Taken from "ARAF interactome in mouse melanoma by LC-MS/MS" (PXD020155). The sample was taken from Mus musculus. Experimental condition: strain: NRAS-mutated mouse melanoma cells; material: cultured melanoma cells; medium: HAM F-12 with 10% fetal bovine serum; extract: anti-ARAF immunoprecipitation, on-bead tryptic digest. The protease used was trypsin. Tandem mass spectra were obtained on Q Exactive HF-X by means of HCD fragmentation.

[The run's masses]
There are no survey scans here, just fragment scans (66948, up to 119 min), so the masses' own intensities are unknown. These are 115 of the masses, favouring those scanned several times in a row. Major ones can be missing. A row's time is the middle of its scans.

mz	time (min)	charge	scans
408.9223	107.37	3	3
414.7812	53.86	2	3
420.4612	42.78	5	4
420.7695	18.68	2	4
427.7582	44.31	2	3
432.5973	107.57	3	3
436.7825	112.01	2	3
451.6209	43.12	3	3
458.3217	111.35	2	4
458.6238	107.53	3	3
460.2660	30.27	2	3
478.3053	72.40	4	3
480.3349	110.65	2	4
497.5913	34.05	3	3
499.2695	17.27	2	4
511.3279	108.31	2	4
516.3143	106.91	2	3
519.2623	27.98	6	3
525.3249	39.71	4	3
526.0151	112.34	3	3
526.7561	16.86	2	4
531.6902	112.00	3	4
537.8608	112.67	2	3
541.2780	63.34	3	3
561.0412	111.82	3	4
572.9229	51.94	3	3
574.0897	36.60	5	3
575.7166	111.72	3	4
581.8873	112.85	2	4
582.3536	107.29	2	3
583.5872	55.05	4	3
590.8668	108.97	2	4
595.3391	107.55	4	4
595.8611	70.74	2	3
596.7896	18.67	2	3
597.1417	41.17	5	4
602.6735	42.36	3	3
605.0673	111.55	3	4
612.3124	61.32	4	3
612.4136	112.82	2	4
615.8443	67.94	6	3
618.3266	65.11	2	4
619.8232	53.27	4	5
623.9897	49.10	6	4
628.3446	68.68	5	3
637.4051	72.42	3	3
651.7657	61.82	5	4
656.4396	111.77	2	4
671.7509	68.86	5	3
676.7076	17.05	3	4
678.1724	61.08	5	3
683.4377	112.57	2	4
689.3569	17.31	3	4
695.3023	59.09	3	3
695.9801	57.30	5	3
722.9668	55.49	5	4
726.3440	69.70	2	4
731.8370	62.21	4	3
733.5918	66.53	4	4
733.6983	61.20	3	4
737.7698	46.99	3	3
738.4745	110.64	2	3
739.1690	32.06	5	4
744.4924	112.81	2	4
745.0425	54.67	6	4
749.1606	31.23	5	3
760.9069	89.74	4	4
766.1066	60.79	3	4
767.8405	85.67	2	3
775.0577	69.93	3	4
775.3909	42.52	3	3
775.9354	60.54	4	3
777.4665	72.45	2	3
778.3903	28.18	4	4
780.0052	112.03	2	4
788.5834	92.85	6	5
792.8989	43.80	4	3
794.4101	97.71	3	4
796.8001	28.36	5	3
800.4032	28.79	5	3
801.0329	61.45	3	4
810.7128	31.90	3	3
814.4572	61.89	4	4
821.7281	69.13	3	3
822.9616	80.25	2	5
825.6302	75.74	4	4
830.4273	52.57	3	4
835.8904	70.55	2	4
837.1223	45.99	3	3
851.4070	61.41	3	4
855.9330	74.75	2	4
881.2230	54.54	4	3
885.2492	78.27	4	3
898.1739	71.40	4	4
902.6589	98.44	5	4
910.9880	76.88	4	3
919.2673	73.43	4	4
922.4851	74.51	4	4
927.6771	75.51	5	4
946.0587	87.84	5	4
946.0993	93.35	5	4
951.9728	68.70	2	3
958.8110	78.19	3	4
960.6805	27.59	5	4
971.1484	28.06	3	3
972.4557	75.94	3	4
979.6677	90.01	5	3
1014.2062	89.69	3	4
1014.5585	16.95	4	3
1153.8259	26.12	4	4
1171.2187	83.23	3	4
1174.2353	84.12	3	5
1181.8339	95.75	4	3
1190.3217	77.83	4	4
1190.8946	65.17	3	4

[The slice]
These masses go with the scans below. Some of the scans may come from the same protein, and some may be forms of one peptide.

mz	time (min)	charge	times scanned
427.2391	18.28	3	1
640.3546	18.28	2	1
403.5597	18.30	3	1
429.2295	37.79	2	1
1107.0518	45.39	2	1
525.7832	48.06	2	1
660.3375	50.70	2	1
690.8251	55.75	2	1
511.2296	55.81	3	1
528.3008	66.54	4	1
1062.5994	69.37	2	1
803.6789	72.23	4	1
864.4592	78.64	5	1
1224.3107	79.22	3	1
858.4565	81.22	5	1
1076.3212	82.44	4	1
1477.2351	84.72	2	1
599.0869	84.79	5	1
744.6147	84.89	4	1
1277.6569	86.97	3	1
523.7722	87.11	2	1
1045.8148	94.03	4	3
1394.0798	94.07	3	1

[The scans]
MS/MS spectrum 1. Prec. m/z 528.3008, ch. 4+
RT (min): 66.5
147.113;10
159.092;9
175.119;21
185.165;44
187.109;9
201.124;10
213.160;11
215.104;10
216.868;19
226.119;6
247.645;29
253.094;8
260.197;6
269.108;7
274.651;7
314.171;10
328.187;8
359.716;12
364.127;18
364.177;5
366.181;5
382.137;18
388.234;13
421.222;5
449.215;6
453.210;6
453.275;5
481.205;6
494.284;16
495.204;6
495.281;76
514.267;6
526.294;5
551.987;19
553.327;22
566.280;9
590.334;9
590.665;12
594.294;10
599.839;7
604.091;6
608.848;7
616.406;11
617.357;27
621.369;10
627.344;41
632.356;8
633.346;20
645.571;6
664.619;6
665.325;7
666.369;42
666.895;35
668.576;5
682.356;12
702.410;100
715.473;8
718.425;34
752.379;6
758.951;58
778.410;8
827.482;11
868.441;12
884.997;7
ID: LVEDHLAVQSLIRAYQVR (0.99)
Annotation: y1+ = 175.119; y7++ = 453.275; y9++ = 553.327; y10++ = 617.357; y11++ = 666.895; y12++ = 702.410; y13++ = 758.951; y14++ = 827.482; y14+++ = 551.987; y15++ = 884.997; y15+++ = 590.334; y16+++ = 633.346; y17+++ = 666.369; b2+ = 213.160; b5+ = 594.294; b7+ = 778.410; y10-NH3++ = 608.848; a2+ = 185.165; int SL = 201.124; int DH = 253.094; int EDH-H2O = 364.127; int DHL = 366.181; int EDH = 382.137; int VEDH = 481.205; y15+++ 13C = 590.665

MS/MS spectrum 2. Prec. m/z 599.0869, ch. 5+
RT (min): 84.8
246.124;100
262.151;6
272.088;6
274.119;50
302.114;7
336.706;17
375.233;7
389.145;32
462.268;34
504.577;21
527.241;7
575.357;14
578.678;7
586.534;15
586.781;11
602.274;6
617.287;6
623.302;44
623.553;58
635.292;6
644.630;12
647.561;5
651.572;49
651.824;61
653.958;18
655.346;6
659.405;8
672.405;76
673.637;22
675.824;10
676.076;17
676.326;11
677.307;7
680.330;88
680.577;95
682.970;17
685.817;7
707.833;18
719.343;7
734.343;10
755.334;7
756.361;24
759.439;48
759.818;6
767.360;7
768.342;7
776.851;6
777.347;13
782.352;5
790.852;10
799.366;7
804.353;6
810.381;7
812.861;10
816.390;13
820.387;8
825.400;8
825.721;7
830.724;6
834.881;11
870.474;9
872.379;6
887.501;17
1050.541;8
ID: unknown

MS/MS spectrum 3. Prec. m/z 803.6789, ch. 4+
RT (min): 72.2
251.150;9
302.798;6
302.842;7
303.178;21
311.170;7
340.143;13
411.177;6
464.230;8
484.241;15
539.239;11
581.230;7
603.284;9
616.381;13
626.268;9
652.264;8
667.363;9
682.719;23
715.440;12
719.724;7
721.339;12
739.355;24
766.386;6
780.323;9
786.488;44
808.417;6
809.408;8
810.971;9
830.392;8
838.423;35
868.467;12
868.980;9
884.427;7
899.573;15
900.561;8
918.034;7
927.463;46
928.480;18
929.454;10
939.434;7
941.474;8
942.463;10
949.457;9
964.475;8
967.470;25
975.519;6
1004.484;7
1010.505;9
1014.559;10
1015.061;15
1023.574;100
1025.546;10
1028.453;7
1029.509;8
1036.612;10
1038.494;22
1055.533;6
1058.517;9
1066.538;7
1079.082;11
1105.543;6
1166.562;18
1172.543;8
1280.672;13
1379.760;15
ID: MAHAQSLVEAQPNVDKLVEDHLAVQSLIR (0.99)
Annotation: y5+ = 616.381; y6+ = 715.440; y7+ = 786.488; y8+ = 899.573; y9+ = 1036.612; y11+ = 1280.672; y12+ = 1379.760; y14++ = 810.971; y16++ = 918.034; y18++ = 1023.574; y18+++ = 682.719; b3+ = 340.143; b4+ = 411.177; b5+ = 539.239; b6+ = 626.268; b7+ = 739.355; b8+ = 838.423; b9+ = 967.470; b9++ = 484.241; b10+ = 1038.494; b11+ = 1166.562; b22+++ = 809.408; b27+++ = 975.519; y18-H2O++ = 1014.559; y18-NH3++ = 1015.061; y19-NH3++ = 1079.082; b7-H2O+ = 721.339; b9-H2O+ = 949.457; a10+ = 1010.505; int HL = 251.150; int PNV = 311.170

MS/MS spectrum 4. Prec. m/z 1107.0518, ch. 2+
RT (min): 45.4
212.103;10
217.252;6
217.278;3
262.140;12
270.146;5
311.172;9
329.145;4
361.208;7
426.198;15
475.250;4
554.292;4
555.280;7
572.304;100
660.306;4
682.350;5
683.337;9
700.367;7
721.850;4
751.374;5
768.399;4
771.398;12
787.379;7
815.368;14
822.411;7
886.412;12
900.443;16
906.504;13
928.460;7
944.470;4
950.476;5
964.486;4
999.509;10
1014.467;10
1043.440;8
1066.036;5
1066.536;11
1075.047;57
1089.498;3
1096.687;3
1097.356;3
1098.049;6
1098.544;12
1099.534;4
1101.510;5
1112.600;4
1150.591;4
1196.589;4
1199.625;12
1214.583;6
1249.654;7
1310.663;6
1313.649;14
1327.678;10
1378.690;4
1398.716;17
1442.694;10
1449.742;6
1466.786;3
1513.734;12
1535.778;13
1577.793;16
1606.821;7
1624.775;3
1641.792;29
ID: SSLATM[Oxidation]AHAQSLVEAQPNVDK (0.99)
Annotation: y2+ = 262.140; y3+ = 361.208; y4+ = 475.250; y5+ = 572.304; y6+ = 700.367; y7+ = 771.398; y8+ = 900.443; y9+ = 999.509; y10+ = 1112.600; y11+ = 1199.625; y12+ = 1327.678; y13+ = 1398.716; y14+ = 1535.778; y14++ = 768.399; y15+ = 1606.821; b8+ = 815.368; b9+ = 886.412; b10+ = 1014.467; b11+ = 1101.510; b12+ = 1214.583; b13+ = 1313.649; b14+ = 1442.694; b14++ = 721.850; b15+ = 1513.734; b16+ = 1641.792; y5-H2O+ = 554.292; y5-NH3+ = 555.280; y6-H2O+ = 682.350; y6-NH3+ = 683.337; y12-NH3+ = 1310.663; b3-H2O+ = 270.146; b7-H2O+ = 660.306; b8-CH4SO+ = 751.374; b9-CH4SO+ = 822.411; b12-CH4SO+ = 1150.591; b13-CH4SO+ = 1249.654; b14-CH4SO+ = 1378.690; b15-CH4SO+ = 1449.742; b16-CH4SO+ = 1577.793; b16-NH3+ = 1624.775; a8+ = 787.379; precursor-CH4SO++ = 1075.047; precursor-H2O++ = 1098.049; precursor-NH3++ = 1098.544; int PN = 212.103; int PNV = 311.172; int EAQ = 329.145; int EAQP = 426.198

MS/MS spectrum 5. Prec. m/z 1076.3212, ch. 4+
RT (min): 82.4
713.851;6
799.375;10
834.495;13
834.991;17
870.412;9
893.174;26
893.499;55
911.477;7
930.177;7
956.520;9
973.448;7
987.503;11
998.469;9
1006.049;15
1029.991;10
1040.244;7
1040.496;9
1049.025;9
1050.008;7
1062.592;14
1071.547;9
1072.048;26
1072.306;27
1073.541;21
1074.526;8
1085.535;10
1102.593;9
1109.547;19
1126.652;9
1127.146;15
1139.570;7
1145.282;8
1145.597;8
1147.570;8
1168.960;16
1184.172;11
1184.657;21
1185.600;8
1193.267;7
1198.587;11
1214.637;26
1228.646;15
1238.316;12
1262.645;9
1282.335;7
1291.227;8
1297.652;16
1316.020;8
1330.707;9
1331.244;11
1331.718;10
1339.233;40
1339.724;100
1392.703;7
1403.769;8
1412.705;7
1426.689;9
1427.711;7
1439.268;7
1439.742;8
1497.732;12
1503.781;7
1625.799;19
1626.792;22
ID: SSLATMAHAQSLVEAQPNVDKLVEDHLAVQSLIRAYQIR (0.90)
Annotation: y14++ = 834.495; y16++ = 956.520; y17++ = 1006.049; y18++ = 1062.592; y19++ = 1126.652; y20++ = 1184.172; y23++ = 1339.233; y23+++ = 893.174; b8+ = 799.375; b9+ = 870.412; b10+ = 998.469; b12+ = 1198.587; b13+ = 1297.652; b14+ = 1426.689; b14++ = 713.851; b15+ = 1497.732; b16+ = 1625.799; y23-NH3++ = 1330.707; b31-H2O++ = 1626.792; precursor-NH3++++ = 1072.048; y14++ 13C = 834.991; precursor-NH3++++ 13C = 1072.306; y19++ 13C = 1127.146; y23++ 13C = 1339.724

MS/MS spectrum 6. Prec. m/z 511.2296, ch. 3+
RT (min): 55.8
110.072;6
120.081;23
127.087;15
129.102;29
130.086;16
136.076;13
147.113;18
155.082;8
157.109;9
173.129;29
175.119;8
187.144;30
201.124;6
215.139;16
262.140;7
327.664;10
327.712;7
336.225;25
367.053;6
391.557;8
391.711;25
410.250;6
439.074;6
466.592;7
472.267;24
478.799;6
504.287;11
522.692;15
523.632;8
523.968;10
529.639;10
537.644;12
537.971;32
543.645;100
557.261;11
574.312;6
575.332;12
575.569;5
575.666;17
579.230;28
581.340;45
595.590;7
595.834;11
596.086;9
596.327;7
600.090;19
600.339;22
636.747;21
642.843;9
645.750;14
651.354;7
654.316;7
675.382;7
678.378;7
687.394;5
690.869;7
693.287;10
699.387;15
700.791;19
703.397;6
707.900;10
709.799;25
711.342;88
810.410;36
ID: LGFYGLHESDLDK and a calcium ion in place of two protons (+37.947 Da), position not fixed by the fragments (0.40)
Annotation: y1+ = 147.113; y2+ = 262.140; y12++ = 709.799; b6+ = 651.354; b10++ = 579.230; b12++ = 693.287; y1-H2O+ = 129.102; y1-NH3+ = 130.086; y12-H2O++ = 700.791; immonium H = 110.072; immonium F = 120.081; immonium Y = 136.076

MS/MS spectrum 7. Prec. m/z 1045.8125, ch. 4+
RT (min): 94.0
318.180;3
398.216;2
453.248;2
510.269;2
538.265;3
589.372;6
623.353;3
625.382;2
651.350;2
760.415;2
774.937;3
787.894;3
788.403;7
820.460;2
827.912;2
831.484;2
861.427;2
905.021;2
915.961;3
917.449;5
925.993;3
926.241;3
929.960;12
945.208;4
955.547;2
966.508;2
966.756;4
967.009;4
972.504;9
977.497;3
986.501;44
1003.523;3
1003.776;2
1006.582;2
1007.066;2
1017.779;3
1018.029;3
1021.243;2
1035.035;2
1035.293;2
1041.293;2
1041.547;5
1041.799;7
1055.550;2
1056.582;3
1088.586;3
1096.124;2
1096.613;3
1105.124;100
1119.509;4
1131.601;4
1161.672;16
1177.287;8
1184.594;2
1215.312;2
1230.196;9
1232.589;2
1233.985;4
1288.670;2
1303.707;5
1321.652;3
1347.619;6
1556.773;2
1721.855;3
ID: LGFYGLHESDLDKVFHLPTTTFIGGQEPALPLREIIR (0.99)
Annotation: y10++ = 589.372; y14++ = 774.937; y15++ = 831.484; y16++ = 905.021; y17++ = 955.547; y19++ = 1056.582; y20++ = 1105.124; y21++ = 1161.672; y22++ = 1230.196; y22+++ = 820.460; y23++ = 1303.707; y25+++ = 945.208; y27+++ = 1021.243; y29+++ = 1088.586; y30+++ = 1131.601; y31+++ = 1177.287; y33+++ = 1233.985; b3+ = 318.180; b5+ = 538.265; b6+ = 651.350; b7+ = 788.403; b8+ = 917.449; b10+ = 1119.509; b11+ = 1232.589; b12+ = 1347.619; b14++ = 787.894; b15+ = 1721.855; b15++ = 861.427; b16++ = 929.960; b17++ = 986.501; b18++ = 1035.035; y20-H2O++ = 1096.124; y20-NH3++ = 1096.613; b14-H2O+ = 1556.773; b17-H2O++ = 977.497; a5+ = 510.269; a6+ = 623.353; a7+ = 760.415; precursor-H2O++++ = 1041.293; precursor-NH3++++ = 1041.547; int FHL = 398.216; precursor-NH3++++ 13C = 1041.799

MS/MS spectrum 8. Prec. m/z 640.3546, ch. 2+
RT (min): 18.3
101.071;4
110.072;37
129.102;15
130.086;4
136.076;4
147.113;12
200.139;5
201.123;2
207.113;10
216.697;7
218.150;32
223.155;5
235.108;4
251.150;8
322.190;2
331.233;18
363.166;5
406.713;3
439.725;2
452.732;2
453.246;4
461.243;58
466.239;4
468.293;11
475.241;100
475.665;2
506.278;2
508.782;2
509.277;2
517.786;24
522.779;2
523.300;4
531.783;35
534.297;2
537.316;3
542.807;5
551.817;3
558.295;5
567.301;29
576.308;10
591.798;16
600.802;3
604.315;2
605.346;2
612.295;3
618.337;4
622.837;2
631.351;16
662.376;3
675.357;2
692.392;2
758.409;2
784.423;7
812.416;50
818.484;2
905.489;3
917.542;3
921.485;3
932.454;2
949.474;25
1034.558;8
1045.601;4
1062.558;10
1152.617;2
ID: AYQVRGHHIAK (0.99)
Annotation: y1+ = 147.113; y2+ = 218.150; y3+ = 331.233; y4+ = 468.293; y5+ = 605.346; y6+ = 662.376; y8+ = 917.542; y9+ = 1045.601; y9++ = 523.300; b2+ = 235.108; b3+ = 363.166; b5+ = 618.337; b6+ = 675.357; b7+ = 812.416; b7++ = 406.713; b8+ = 949.474; b8++ = 475.241; b9+ = 1062.558; b9++ = 531.783; b10++ = 567.301; y1-H2O+ = 129.102; y1-NH3+ = 130.086; y2-H2O+ = 200.139; y2-NH3+ = 201.123; b8-NH3+ = 932.454; b8-H2O++ = 466.239; b9-H2O++ = 522.779; b10-H2O++ = 558.295; a2+ = 207.113; a7+ = 784.423; a8+ = 921.485; a9+ = 1034.558; precursor-H2O++ = 631.351; int HI-CO = 223.155; int HI = 251.150; int HIA = 322.190; immonium Q = 101.071; immonium H = 110.072; immonium Y = 136.076

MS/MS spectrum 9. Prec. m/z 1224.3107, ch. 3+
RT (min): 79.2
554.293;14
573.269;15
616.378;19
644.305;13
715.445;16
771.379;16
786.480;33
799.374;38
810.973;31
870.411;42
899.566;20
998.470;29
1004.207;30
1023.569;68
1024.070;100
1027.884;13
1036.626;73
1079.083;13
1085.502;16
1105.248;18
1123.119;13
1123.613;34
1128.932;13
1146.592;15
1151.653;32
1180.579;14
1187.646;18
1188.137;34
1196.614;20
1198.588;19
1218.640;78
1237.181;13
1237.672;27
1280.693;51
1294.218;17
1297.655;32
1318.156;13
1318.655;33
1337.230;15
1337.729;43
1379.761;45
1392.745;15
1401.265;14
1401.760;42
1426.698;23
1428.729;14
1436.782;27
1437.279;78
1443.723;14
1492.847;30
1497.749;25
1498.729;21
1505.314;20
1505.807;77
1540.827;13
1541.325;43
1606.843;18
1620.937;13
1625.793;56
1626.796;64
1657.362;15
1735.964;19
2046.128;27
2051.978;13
Against scan 3, the neutral mass is about 459.22 Da heavier. The peaks in common include scan 3's y6+, y7+, y8+, y9+, y11+, y12+, y14++ and y18++. Moved by the same mass: scan 3's b3+ to 799.374 (b8+ here), b4+ to 870.411 (b9+ here), b5+ to 998.470 (b10+ here), b6+ to 1085.502 (b11+ here), b7+ to 1198.588 (b12+ here).
ID: SSLATMAHAQSLVEAQPNVDKLVEDHLAVQSLIR (0.99)
Annotation: y5+ = 616.378; y6+ = 715.445; y7+ = 786.480; y8+ = 899.566; y9+ = 1036.626; y10+ = 1151.653; y11+ = 1280.693; y12+ = 1379.761; y13+ = 1492.847; y14+ = 1620.937; y14++ = 810.973; y15+ = 1735.964; y18+ = 2046.128; y18++ = 1023.569; y20++ = 1123.119; y21++ = 1187.646; y22++ = 1237.181; y24++ = 1337.230; y25++ = 1401.265; y26++ = 1436.782; y27++ = 1505.314; y28++ = 1540.827; b8+ = 799.374; b9+ = 870.411; b10+ = 998.470; b11+ = 1085.502; b12+ = 1198.588; b13+ = 1297.655; b14+ = 1426.698; b15+ = 1497.749; b16+ = 1625.793; b22++ = 1146.592; b25++ = 1318.156; y19-NH3++ = 1079.083; y25-NH3++ = 1392.745; b6-H2O+ = 573.269; b7-H2O+ = 644.305; b12-H2O+ = 1180.579; a8+ = 771.379; precursor-NH3+++ = 1218.640; int PNVDK = 554.293; y18++ 13C = 1024.070; y20++ 13C = 1123.613; y21++ 13C = 1188.137; y22++ 13C = 1237.672; b25++ 13C = 1318.655; y24++ 13C = 1337.729; y25++ 13C = 1401.760; y26++ 13C = 1437.279; y28++ 13C = 1541.325; b16+ 13C = 1626.796

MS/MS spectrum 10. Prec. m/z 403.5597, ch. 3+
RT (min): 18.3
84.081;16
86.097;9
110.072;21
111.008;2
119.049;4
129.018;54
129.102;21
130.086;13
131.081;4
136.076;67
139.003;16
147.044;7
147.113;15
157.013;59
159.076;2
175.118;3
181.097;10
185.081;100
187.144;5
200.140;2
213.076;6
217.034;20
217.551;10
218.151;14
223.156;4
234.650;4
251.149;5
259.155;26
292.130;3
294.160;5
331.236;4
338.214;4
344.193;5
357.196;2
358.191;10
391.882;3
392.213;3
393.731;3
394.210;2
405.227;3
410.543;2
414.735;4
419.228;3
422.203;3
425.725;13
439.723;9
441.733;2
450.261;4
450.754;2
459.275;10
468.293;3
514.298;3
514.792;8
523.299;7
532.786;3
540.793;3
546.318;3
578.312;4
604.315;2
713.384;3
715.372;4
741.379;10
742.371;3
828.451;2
Against scan 8, the neutral mass is about 71.04 Da lighter. Recurring here: that scan's y1+, y2+, y3+, y4+ and y9++. Shifted by that mass, divided by the ion's charge: that scan's b3+ to 292.130 (b2+ here), b6+ to 604.315 (b5+ here), b7+ to 741.379 (b6+ here), b8++ to 439.723 (b7++ here).
ID: YQVRGHHIAK (0.99)
Annotation: y1+ = 147.113; y2+ = 218.151; y3+ = 331.236; y4+ = 468.293; y4++ = 234.650; y8++ = 459.275; y9++ = 523.299; b2+ = 292.130; b5+ = 604.315; b6+ = 741.379; b7++ = 439.723; y1-H2O+ = 129.102; y1-NH3+ = 130.086; y2-H2O+ = 200.140; y9-NH3++ = 514.792; a6+ = 713.384; int VRGH = 450.261; immonium K-NH3 = 84.081; immonium L/I = 86.097; immonium H = 110.072; immonium Y = 136.076

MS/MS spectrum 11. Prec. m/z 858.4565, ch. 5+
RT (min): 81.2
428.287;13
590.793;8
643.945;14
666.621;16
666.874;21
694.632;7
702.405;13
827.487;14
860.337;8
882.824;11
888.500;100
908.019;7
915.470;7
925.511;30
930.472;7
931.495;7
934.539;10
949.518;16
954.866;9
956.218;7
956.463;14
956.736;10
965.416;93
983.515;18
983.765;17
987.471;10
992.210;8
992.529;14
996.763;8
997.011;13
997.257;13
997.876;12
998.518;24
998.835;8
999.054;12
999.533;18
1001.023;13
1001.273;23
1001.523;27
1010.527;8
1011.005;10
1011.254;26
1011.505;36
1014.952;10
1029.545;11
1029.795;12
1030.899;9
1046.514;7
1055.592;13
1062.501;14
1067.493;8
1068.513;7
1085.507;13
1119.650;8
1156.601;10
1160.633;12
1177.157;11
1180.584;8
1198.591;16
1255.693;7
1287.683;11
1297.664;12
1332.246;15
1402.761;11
Compared with scan 9, this peptide measures about 617.34 Da heavier. Shared peaks include scan 9's b11+, b12+ and b13+. Shifted by that mass, divided by the ion's charge: scan 9's y14++ to 1119.650 (y19++ here), y18++ to 1332.246 (y23++ here).
ID: SSLATMAHAQSLVEAQPNVDKLVEDHLAVQSLIRAYQVR (0.90)
Annotation: y12++ = 702.405; y14++ = 827.487; y16++ = 949.518; y17++ = 999.054; y18++ = 1055.592; y19++ = 1119.650; y20++ = 1177.157; y23++ = 1332.246; y23+++ = 888.500; y25+++ = 954.866; y26+++ = 997.876; y27+++ = 1030.899; b11+ = 1085.507; b12+ = 1198.591; b13+ = 1297.664; b11-H2O+ = 1067.493; b12-H2O+ = 1180.584; b12-H2O++ = 590.793

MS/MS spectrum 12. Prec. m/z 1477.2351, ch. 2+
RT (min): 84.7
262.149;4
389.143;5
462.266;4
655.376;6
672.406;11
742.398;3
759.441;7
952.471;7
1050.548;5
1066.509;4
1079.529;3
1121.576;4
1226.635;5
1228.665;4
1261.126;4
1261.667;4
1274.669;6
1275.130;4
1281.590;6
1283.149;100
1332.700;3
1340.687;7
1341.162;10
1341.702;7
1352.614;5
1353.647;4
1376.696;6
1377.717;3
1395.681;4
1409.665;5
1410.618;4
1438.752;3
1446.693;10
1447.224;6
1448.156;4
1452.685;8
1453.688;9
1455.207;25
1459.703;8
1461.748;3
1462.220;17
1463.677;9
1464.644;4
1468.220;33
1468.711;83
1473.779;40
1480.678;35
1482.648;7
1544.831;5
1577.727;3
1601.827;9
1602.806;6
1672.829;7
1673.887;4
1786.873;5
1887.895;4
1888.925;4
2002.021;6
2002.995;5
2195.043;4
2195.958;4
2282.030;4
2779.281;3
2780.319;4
ID: SWDIFFRNTNAGAPPGTAYQSPLSLSR (0.99)
Annotation: y2+ = 262.149; y4+ = 462.266; y6+ = 672.406; y7+ = 759.441; y9+ = 1050.548; y10+ = 1121.576; y13+ = 1376.696; y14+ = 1473.779; y15+ = 1544.831; y16+ = 1601.827; y18+ = 1786.873; y20+ = 2002.021; y23++ = 1226.635; y24++ = 1283.149; y25++ = 1340.687; b3+ = 389.143; b7+ = 952.471; b8+ = 1066.509; b10+ = 1281.590; b11+ = 1352.614; b12+ = 1409.665; b13+ = 1480.678; b14+ = 1577.727; b20+ = 2195.043; b21+ = 2282.030; y6-NH3+ = 655.376; y7-NH3+ = 742.398; y12-H2O+ = 1261.667; y24-NH3++ = 1274.669; b13-NH3+ = 1463.677; precursor-H2O++ = 1468.220; precursor-NH3++ = 1468.711

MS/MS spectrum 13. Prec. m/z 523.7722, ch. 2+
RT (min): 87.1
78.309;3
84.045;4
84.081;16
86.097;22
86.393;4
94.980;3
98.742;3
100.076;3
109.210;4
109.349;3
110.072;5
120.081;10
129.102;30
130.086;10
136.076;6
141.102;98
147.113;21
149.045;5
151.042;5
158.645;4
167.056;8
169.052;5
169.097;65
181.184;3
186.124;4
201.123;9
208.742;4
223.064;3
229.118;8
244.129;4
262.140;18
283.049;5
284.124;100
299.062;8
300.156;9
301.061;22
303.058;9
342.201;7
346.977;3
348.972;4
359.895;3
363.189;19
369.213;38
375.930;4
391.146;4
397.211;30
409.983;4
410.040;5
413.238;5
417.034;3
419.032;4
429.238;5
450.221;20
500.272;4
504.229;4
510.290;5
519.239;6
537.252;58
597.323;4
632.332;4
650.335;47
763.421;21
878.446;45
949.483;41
ID: PADIISSTDK (0.99)
Annotation: y1+ = 147.113; y2+ = 262.140; y3+ = 363.189; y4+ = 450.221; y5+ = 537.252; y6+ = 650.335; y7+ = 763.421; y8+ = 878.446; y9+ = 949.483; b2+ = 169.097; b3+ = 284.124; b4+ = 397.211; b5+ = 510.290; b6+ = 597.323; y1-H2O+ = 129.102; y1-NH3+ = 130.086; y2-H2O+ = 244.129; y5-H2O+ = 519.239; y6-H2O+ = 632.332; a2+ = 141.102; a4+ = 369.213; int IS = 201.123; int DI = 229.118; int ADI = 300.156; int DII = 342.201; int SSTD = 391.146; int ADII = 413.238; int DIIS = 429.238; immonium K-NH3 = 84.081; immonium L/I = 86.097

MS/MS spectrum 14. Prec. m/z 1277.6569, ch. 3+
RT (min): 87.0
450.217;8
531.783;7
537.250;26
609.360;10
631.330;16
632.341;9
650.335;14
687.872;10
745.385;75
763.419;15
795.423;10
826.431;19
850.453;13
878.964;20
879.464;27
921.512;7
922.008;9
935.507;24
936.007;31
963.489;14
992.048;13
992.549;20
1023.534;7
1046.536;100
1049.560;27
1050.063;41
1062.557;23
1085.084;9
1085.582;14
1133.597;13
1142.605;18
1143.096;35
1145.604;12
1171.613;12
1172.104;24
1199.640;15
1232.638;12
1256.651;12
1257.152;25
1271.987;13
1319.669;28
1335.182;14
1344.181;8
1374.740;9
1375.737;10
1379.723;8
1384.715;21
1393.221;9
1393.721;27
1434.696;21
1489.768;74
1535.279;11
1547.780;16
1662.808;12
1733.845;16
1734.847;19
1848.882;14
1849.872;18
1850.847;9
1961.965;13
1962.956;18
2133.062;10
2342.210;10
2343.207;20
Against scan 13, this peptide measures about 2784.42 Da heavier. Recurring here: scan 13's y4+, y5+, y6+ and y7+.
ID: AYQIRGHHVAQLDPLGILDADLDSSVPADIISSTDK (0.99)
Annotation: y4+ = 450.217; y5+ = 537.250; y6+ = 650.335; y7+ = 763.419; y10+ = 1046.536; y11+ = 1145.604; y12+ = 1232.638; y13+ = 1319.669; y14+ = 1434.696; y15+ = 1547.780; y16+ = 1662.808; y17+ = 1733.845; y18+ = 1848.882; y19+ = 1961.965; y23+ = 2342.210; y23++ = 1171.613; b7+ = 826.431; b8+ = 963.489; b9+ = 1062.557; b9++ = 531.783; b10+ = 1133.597; b11++ = 631.330; b12+ = 1374.740; b12++ = 687.872; b13+ = 1489.768; b13++ = 745.385; b15++ = 850.453; b16++ = 878.964; b17++ = 935.507; b18++ = 992.048; b19++ = 1049.560; b20++ = 1085.084; b21++ = 1142.605; b23++ = 1256.651; b26++ = 1393.221; b26-NH3++ = 1384.715; precursor-NH3+++ = 1271.987; int PLGILD = 609.360; b16++ 13C = 879.464; b17++ 13C = 936.007; b18++ 13C = 992.549; b19++ 13C = 1050.063; b20++ 13C = 1085.582; b23++ 13C = 1257.152; b12+ 13C = 1375.737; b26++ 13C = 1393.721; y17+ 13C = 1734.847; y18+ 13C = 1849.872; y19+ 13C = 1962.956; y23+ 13C = 2343.207

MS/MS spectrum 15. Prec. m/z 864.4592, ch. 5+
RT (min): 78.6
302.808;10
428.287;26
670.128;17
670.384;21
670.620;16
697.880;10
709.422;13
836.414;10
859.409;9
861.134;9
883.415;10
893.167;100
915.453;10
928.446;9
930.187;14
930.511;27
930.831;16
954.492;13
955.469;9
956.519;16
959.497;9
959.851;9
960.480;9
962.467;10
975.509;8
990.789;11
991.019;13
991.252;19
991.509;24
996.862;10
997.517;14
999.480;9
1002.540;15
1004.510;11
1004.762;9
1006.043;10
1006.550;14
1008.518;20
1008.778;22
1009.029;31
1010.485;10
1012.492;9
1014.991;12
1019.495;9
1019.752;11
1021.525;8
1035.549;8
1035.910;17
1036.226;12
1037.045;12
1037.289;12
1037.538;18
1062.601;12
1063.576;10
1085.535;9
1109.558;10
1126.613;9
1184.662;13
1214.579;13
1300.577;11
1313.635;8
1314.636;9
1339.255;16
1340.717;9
Against scan 5, this peptide measures about 16.00 Da heavier. Shared peaks include that scan's y16++, y17++, y18++, y23++ and y23+++. Shifted by that mass: that scan's b12+ to 1214.579, b13+ to 1313.635.
ID: SSLATM[Oxidation]AHAQSLVEAQPNVDKLVEDHLAVQSLIRAYQIR (0.60)
Annotation: y12++ = 709.422; y16++ = 956.519; y17++ = 1006.043; y18++ = 1062.601; y23++ = 1339.255; y23+++ = 893.167; y26+++ = 1002.540; y27+++ = 1035.549; b12+ = 1214.579; b13+ = 1313.635; b28+++ = 991.509; y17++ 13C = 1006.550; b13+ 13C = 1314.636

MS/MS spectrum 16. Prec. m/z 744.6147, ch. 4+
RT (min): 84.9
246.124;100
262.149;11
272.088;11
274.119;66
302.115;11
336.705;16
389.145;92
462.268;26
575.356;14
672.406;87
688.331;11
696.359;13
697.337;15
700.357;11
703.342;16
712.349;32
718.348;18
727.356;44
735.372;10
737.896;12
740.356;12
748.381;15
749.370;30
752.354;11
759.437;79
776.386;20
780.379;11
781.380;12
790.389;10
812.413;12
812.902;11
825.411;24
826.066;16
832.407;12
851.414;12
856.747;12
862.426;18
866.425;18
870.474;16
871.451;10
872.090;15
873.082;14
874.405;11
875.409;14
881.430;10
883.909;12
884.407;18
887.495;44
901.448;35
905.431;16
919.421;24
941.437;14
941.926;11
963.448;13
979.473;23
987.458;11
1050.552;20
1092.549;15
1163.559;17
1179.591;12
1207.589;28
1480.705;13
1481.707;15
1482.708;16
ID: no reliable match

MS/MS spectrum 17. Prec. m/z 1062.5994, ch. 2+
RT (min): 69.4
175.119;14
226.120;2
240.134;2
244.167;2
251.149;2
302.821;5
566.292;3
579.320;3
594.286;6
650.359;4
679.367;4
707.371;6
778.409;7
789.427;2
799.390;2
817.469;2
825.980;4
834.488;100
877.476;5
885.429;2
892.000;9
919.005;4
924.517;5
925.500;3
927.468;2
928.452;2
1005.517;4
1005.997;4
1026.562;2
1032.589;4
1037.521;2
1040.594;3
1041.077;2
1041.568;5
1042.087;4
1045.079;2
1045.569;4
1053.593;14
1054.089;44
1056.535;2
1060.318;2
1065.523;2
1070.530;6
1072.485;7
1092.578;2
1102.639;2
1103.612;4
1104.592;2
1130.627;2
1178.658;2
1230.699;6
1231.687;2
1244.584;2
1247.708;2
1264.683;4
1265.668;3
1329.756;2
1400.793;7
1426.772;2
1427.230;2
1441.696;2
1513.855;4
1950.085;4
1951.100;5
ID: LVEDHLAVQSLIRAYQIR (0.99)
Annotation: y1+ = 175.119; y4+ = 579.320; y5+ = 650.359; y10+ = 1247.708; y14++ = 834.488; y15++ = 892.000; b5+ = 594.286; b6+ = 707.371; b7+ = 778.409; b8+ = 877.476; b10+ = 1092.578; b16++ = 919.005; b17+ = 1950.085; y6-NH3+ = 789.427; y9-NH3+ = 1102.639; y10-NH3+ = 1230.699; y11-NH3+ = 1329.756; y12-NH3+ = 1400.793; y14-NH3++ = 825.980; a5+ = 566.292; precursor-H2O++ = 1053.593; precursor-NH3++ = 1054.089; int HL = 251.149; b17+ 13C = 1951.100

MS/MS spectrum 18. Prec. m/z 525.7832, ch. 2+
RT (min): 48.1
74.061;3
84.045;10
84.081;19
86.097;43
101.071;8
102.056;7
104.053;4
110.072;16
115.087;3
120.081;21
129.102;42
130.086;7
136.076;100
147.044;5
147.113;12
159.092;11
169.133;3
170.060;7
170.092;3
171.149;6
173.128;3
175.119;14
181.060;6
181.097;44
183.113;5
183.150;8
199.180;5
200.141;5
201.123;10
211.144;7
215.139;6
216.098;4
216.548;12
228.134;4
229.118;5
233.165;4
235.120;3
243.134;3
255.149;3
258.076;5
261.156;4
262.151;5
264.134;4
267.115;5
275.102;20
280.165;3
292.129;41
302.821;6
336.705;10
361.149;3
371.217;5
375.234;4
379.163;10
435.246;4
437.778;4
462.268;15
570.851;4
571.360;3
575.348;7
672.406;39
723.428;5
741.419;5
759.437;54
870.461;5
Relative to scan 12, this peptide measures about 1902.90 Da lighter. Recurring here: that scan's y2+, y4+, y6+ and y7+.
ID: YQSPLSLSR (0.99)
Annotation: y1+ = 175.119; y2+ = 262.151; y3+ = 375.234; y4+ = 462.268; y5+ = 575.348; y6+ = 672.406; y6++ = 336.705; y7+ = 759.437; b2+ = 292.129; b3+ = 379.163; y7-H2O+ = 741.419; y7-H2O++ = 371.217; y8-NH3+ = 870.461; y8-H2O++ = 435.246; b2-NH3+ = 275.102; b3-H2O+ = 361.149; a2+ = 264.134; int LS-CO = 173.128; int LS-H2O = 183.113; int PL-CO = 183.150; int LS = 201.123; int PL = 211.144; int QS = 216.098; immonium Q-NH3 = 84.045; immonium L/I = 86.097; immonium Q = 101.071; immonium Y = 136.076

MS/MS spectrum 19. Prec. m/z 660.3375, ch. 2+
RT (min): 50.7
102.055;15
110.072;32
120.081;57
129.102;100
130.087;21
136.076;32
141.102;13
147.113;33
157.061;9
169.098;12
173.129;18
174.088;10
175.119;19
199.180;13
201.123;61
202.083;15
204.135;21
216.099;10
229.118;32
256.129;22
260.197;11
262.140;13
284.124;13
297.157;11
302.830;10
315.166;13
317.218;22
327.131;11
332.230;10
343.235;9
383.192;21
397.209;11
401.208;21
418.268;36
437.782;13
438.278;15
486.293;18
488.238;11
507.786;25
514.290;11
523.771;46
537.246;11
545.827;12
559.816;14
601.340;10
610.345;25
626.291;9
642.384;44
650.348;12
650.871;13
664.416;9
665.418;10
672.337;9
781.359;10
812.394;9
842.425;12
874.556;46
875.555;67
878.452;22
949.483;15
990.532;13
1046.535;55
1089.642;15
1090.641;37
Against scan 13, the neutral mass is about 273.13 Da heavier. Shared peaks include scan 13's y1+, y2+, y5+, y8+ and y9+.
ID: SSVPADIISSTDK (0.99)
Annotation: y1+ = 147.113; y2+ = 262.140; y5+ = 537.246; y8+ = 878.452; y9+ = 949.483; y10+ = 1046.535; y10++ = 523.771; y1-H2O+ = 129.102; y1-NH3+ = 130.087; b2-H2O+ = 157.061; b3-H2O+ = 256.129

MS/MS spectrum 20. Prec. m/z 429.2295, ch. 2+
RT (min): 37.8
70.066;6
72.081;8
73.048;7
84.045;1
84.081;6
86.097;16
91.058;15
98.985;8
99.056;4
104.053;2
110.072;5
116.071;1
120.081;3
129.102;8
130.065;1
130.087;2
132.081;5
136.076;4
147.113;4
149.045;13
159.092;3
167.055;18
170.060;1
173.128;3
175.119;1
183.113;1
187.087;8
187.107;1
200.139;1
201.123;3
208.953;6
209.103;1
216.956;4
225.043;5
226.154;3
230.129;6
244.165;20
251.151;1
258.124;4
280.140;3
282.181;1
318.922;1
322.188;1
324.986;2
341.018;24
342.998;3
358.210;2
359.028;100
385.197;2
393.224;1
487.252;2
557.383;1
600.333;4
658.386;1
ID: AWLENPK (0.80)
Annotation: y1+ = 147.113; y2+ = 244.165; y3+ = 358.210; y4+ = 487.252; y5+ = 600.333; b2+ = 258.124; y1-H2O+ = 129.102; y1-NH3+ = 130.087; y2-H2O+ = 226.154; y6-NH3++ = 385.197; a2+ = 230.129; immonium P = 70.066; immonium E-H2O = 84.045; immonium K-NH3 = 84.081; immonium L/I = 86.097; immonium W = 159.092

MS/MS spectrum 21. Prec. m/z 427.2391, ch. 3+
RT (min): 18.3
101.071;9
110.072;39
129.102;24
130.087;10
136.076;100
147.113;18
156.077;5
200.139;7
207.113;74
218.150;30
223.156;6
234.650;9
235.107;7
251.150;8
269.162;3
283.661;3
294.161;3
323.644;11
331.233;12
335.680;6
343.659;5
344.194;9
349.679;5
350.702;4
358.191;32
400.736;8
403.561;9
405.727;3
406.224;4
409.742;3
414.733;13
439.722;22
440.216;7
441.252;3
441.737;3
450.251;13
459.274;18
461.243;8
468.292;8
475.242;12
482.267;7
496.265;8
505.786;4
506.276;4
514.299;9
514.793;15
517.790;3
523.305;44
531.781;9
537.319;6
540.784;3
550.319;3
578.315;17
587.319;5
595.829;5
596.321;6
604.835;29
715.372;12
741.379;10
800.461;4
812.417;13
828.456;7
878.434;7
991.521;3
The same neutral mass as scan 8, at another charge and at about the same time. Shared peaks include that scan's b7+, b8++, b9++, y1+, y2+, y3+, y4+ and y9++.
ID: AYQVRGHHIAK (0.99)
Annotation: y1+ = 147.113; y2+ = 218.150; y3+ = 331.233; y4+ = 468.292; y4++ = 234.650; y7++ = 409.742; y8++ = 459.274; y9++ = 523.305; y10++ = 604.835; y10+++ = 403.561; b2+ = 235.107; b7+ = 812.417; b8++ = 475.242; b9++ = 531.781; y1-H2O+ = 129.102; y1-NH3+ = 130.087; y2-H2O+ = 200.139; y9-NH3++ = 514.793; y10-NH3++ = 596.321; a2+ = 207.113; int HI-CO = 223.156; int HI = 251.150; immonium Q = 101.071; immonium H = 110.072; immonium Y = 136.076

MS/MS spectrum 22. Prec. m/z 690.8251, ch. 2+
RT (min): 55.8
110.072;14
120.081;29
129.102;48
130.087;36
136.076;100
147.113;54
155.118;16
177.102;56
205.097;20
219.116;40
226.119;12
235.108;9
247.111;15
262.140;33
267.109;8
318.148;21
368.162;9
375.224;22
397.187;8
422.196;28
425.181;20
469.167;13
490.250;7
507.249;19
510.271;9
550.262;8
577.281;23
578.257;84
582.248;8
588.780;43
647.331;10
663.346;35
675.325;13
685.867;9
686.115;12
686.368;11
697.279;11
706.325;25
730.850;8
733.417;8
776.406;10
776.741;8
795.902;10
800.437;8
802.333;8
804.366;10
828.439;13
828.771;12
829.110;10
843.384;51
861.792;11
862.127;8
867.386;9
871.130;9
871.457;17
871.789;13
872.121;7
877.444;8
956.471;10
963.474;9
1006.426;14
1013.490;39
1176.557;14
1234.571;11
ID: GFYGLHESDLDK (0.99)
Annotation: y1+ = 147.113; y2+ = 262.140; y3+ = 375.224; y4+ = 490.250; y5+ = 577.281; y6+ = 706.325; y7+ = 843.384; y7++ = 422.196; y8+ = 956.471; y9+ = 1013.490; y9++ = 507.249; y10+ = 1176.557; y10++ = 588.780; b2+ = 205.097; b3+ = 368.162; b4+ = 425.181; b6+ = 675.325; b7+ = 804.366; b9+ = 1006.426; y1-H2O+ = 129.102; y1-NH3+ = 130.087; a2+ = 177.102; a4+ = 397.187; a6+ = 647.331; int HE = 267.109; int HESD = 469.167; immonium H = 110.072; immonium F = 120.081; immonium Y = 136.076

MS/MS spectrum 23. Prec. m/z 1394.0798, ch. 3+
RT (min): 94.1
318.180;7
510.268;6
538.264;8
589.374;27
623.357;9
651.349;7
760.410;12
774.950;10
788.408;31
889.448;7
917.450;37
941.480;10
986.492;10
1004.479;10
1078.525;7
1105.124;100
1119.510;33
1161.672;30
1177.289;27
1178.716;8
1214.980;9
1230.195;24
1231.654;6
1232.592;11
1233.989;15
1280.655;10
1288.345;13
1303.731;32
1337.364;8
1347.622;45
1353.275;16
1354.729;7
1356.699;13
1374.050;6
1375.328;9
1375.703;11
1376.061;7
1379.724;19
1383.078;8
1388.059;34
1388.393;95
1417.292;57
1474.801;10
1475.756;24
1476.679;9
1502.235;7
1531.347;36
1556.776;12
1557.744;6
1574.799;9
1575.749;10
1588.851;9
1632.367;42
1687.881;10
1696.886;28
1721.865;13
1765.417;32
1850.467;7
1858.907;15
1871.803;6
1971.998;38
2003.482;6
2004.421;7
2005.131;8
The same neutral mass as scan 7, at another charge and at about the same time. Recurring here: scan 7's b15+, b17++, y10++, y14++, y20++, y21++, y22++ and y23++.
ID: LGFYGLHESDLDKVFHLPTTTFIGGQEPALPLREIIR (0.90)
Annotation: y10++ = 589.374; y14++ = 774.950; y20++ = 1105.124; y21++ = 1161.672; y22++ = 1230.195; y23++ = 1303.731; y24++ = 1353.275; y25++ = 1417.292; y26++ = 1474.801; y27++ = 1531.347; y28++ = 1588.851; y29++ = 1632.367; y30++ = 1696.886; y31++ = 1765.417; y33++ = 1850.467; y34+++ = 1288.345; b3+ = 318.180; b5+ = 538.264; b6+ = 651.349; b7+ = 788.408; b8+ = 917.450; b9+ = 1004.479; b10+ = 1119.510; b11+ = 1232.592; b12+ = 1347.622; b14+ = 1574.799; b15+ = 1721.865; b16+ = 1858.907; b17+ = 1971.998; b17++ = 986.492; b27++ = 1502.235; y30-H2O++ = 1687.881; b14-H2O+ = 1556.776; b14-NH3+ = 1557.744; a5+ = 510.268; a6+ = 623.357; a7+ = 760.410; precursor-H2O+++ = 1388.059; precursor-NH3+++ = 1388.393

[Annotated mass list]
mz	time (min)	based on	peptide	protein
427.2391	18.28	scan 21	AYQVRGHHIAK	a variant or close relative of Ogdh
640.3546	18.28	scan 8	AYQVRGHHIAK	a variant or close relative of Ogdh
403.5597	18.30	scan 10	YQVRGHHIAK	a variant or close relative of Ogdh
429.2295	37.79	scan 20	AWLENPK (uncertain)	Ogdh, if the peptide is right
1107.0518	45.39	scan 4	SSLATM[Oxidation]AHAQSLVEAQPNVDK	Ogdh
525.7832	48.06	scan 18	YQSPLSLSR	Ogdh
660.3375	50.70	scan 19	SSVPADIISSTDK	Ogdh
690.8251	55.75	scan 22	GFYGLHESDLDK	Ogdh
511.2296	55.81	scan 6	LGFYGLHESDLDK with a calcium ion in place of two protons (+37.947 Da); the site is not settled (only a guess)	Ogdh, if the peptide is right
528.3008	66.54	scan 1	LVEDHLAVQSLIRAYQVR	a variant or close relative of Ogdh
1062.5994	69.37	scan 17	LVEDHLAVQSLIRAYQIR	Ogdh
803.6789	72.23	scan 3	MAHAQSLVEAQPNVDKLVEDHLAVQSLIR	Ogdh
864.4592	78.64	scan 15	SSLATM[Oxidation]AHAQSLVEAQPNVDKLVEDHLAVQSLIRAYQIR (uncertain)	Ogdh, if the peptide is right
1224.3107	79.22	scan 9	SSLATMAHAQSLVEAQPNVDKLVEDHLAVQSLIR	Ogdh
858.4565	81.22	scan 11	SSLATMAHAQSLVEAQPNVDKLVEDHLAVQSLIRAYQVR	a variant or close relative of Ogdh
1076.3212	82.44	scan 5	SSLATMAHAQSLVEAQPNVDKLVEDHLAVQSLIRAYQIR	Ogdh
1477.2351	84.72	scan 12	SWDIFFRNTNAGAPPGTAYQSPLSLSR	Ogdh
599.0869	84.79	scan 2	unknown	-
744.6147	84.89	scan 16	unknown	-
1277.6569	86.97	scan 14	AYQIRGHHVAQLDPLGILDADLDSSVPADIISSTDK	Ogdh
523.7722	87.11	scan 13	PADIISSTDK	Ogdh
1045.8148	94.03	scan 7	LGFYGLHESDLDKVFHLPTTTFIGGQEPALPLREIIR	Ogdh
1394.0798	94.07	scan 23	LGFYGLHESDLDKVFHLPTTTFIGGQEPALPLREIIR	Ogdh

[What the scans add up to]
- Scans 1, 3, 4, 5, 7, 8, 9, 10, 11, 12, 13, 14, 17, 18, 19, 21, 22 and 23: 16 peptides of 2-oxoglutarate dehydrogenase complex component E1 (Ogdh, Q60597) or of its close relatives. Scans 6, 15 and 20 may belong here too.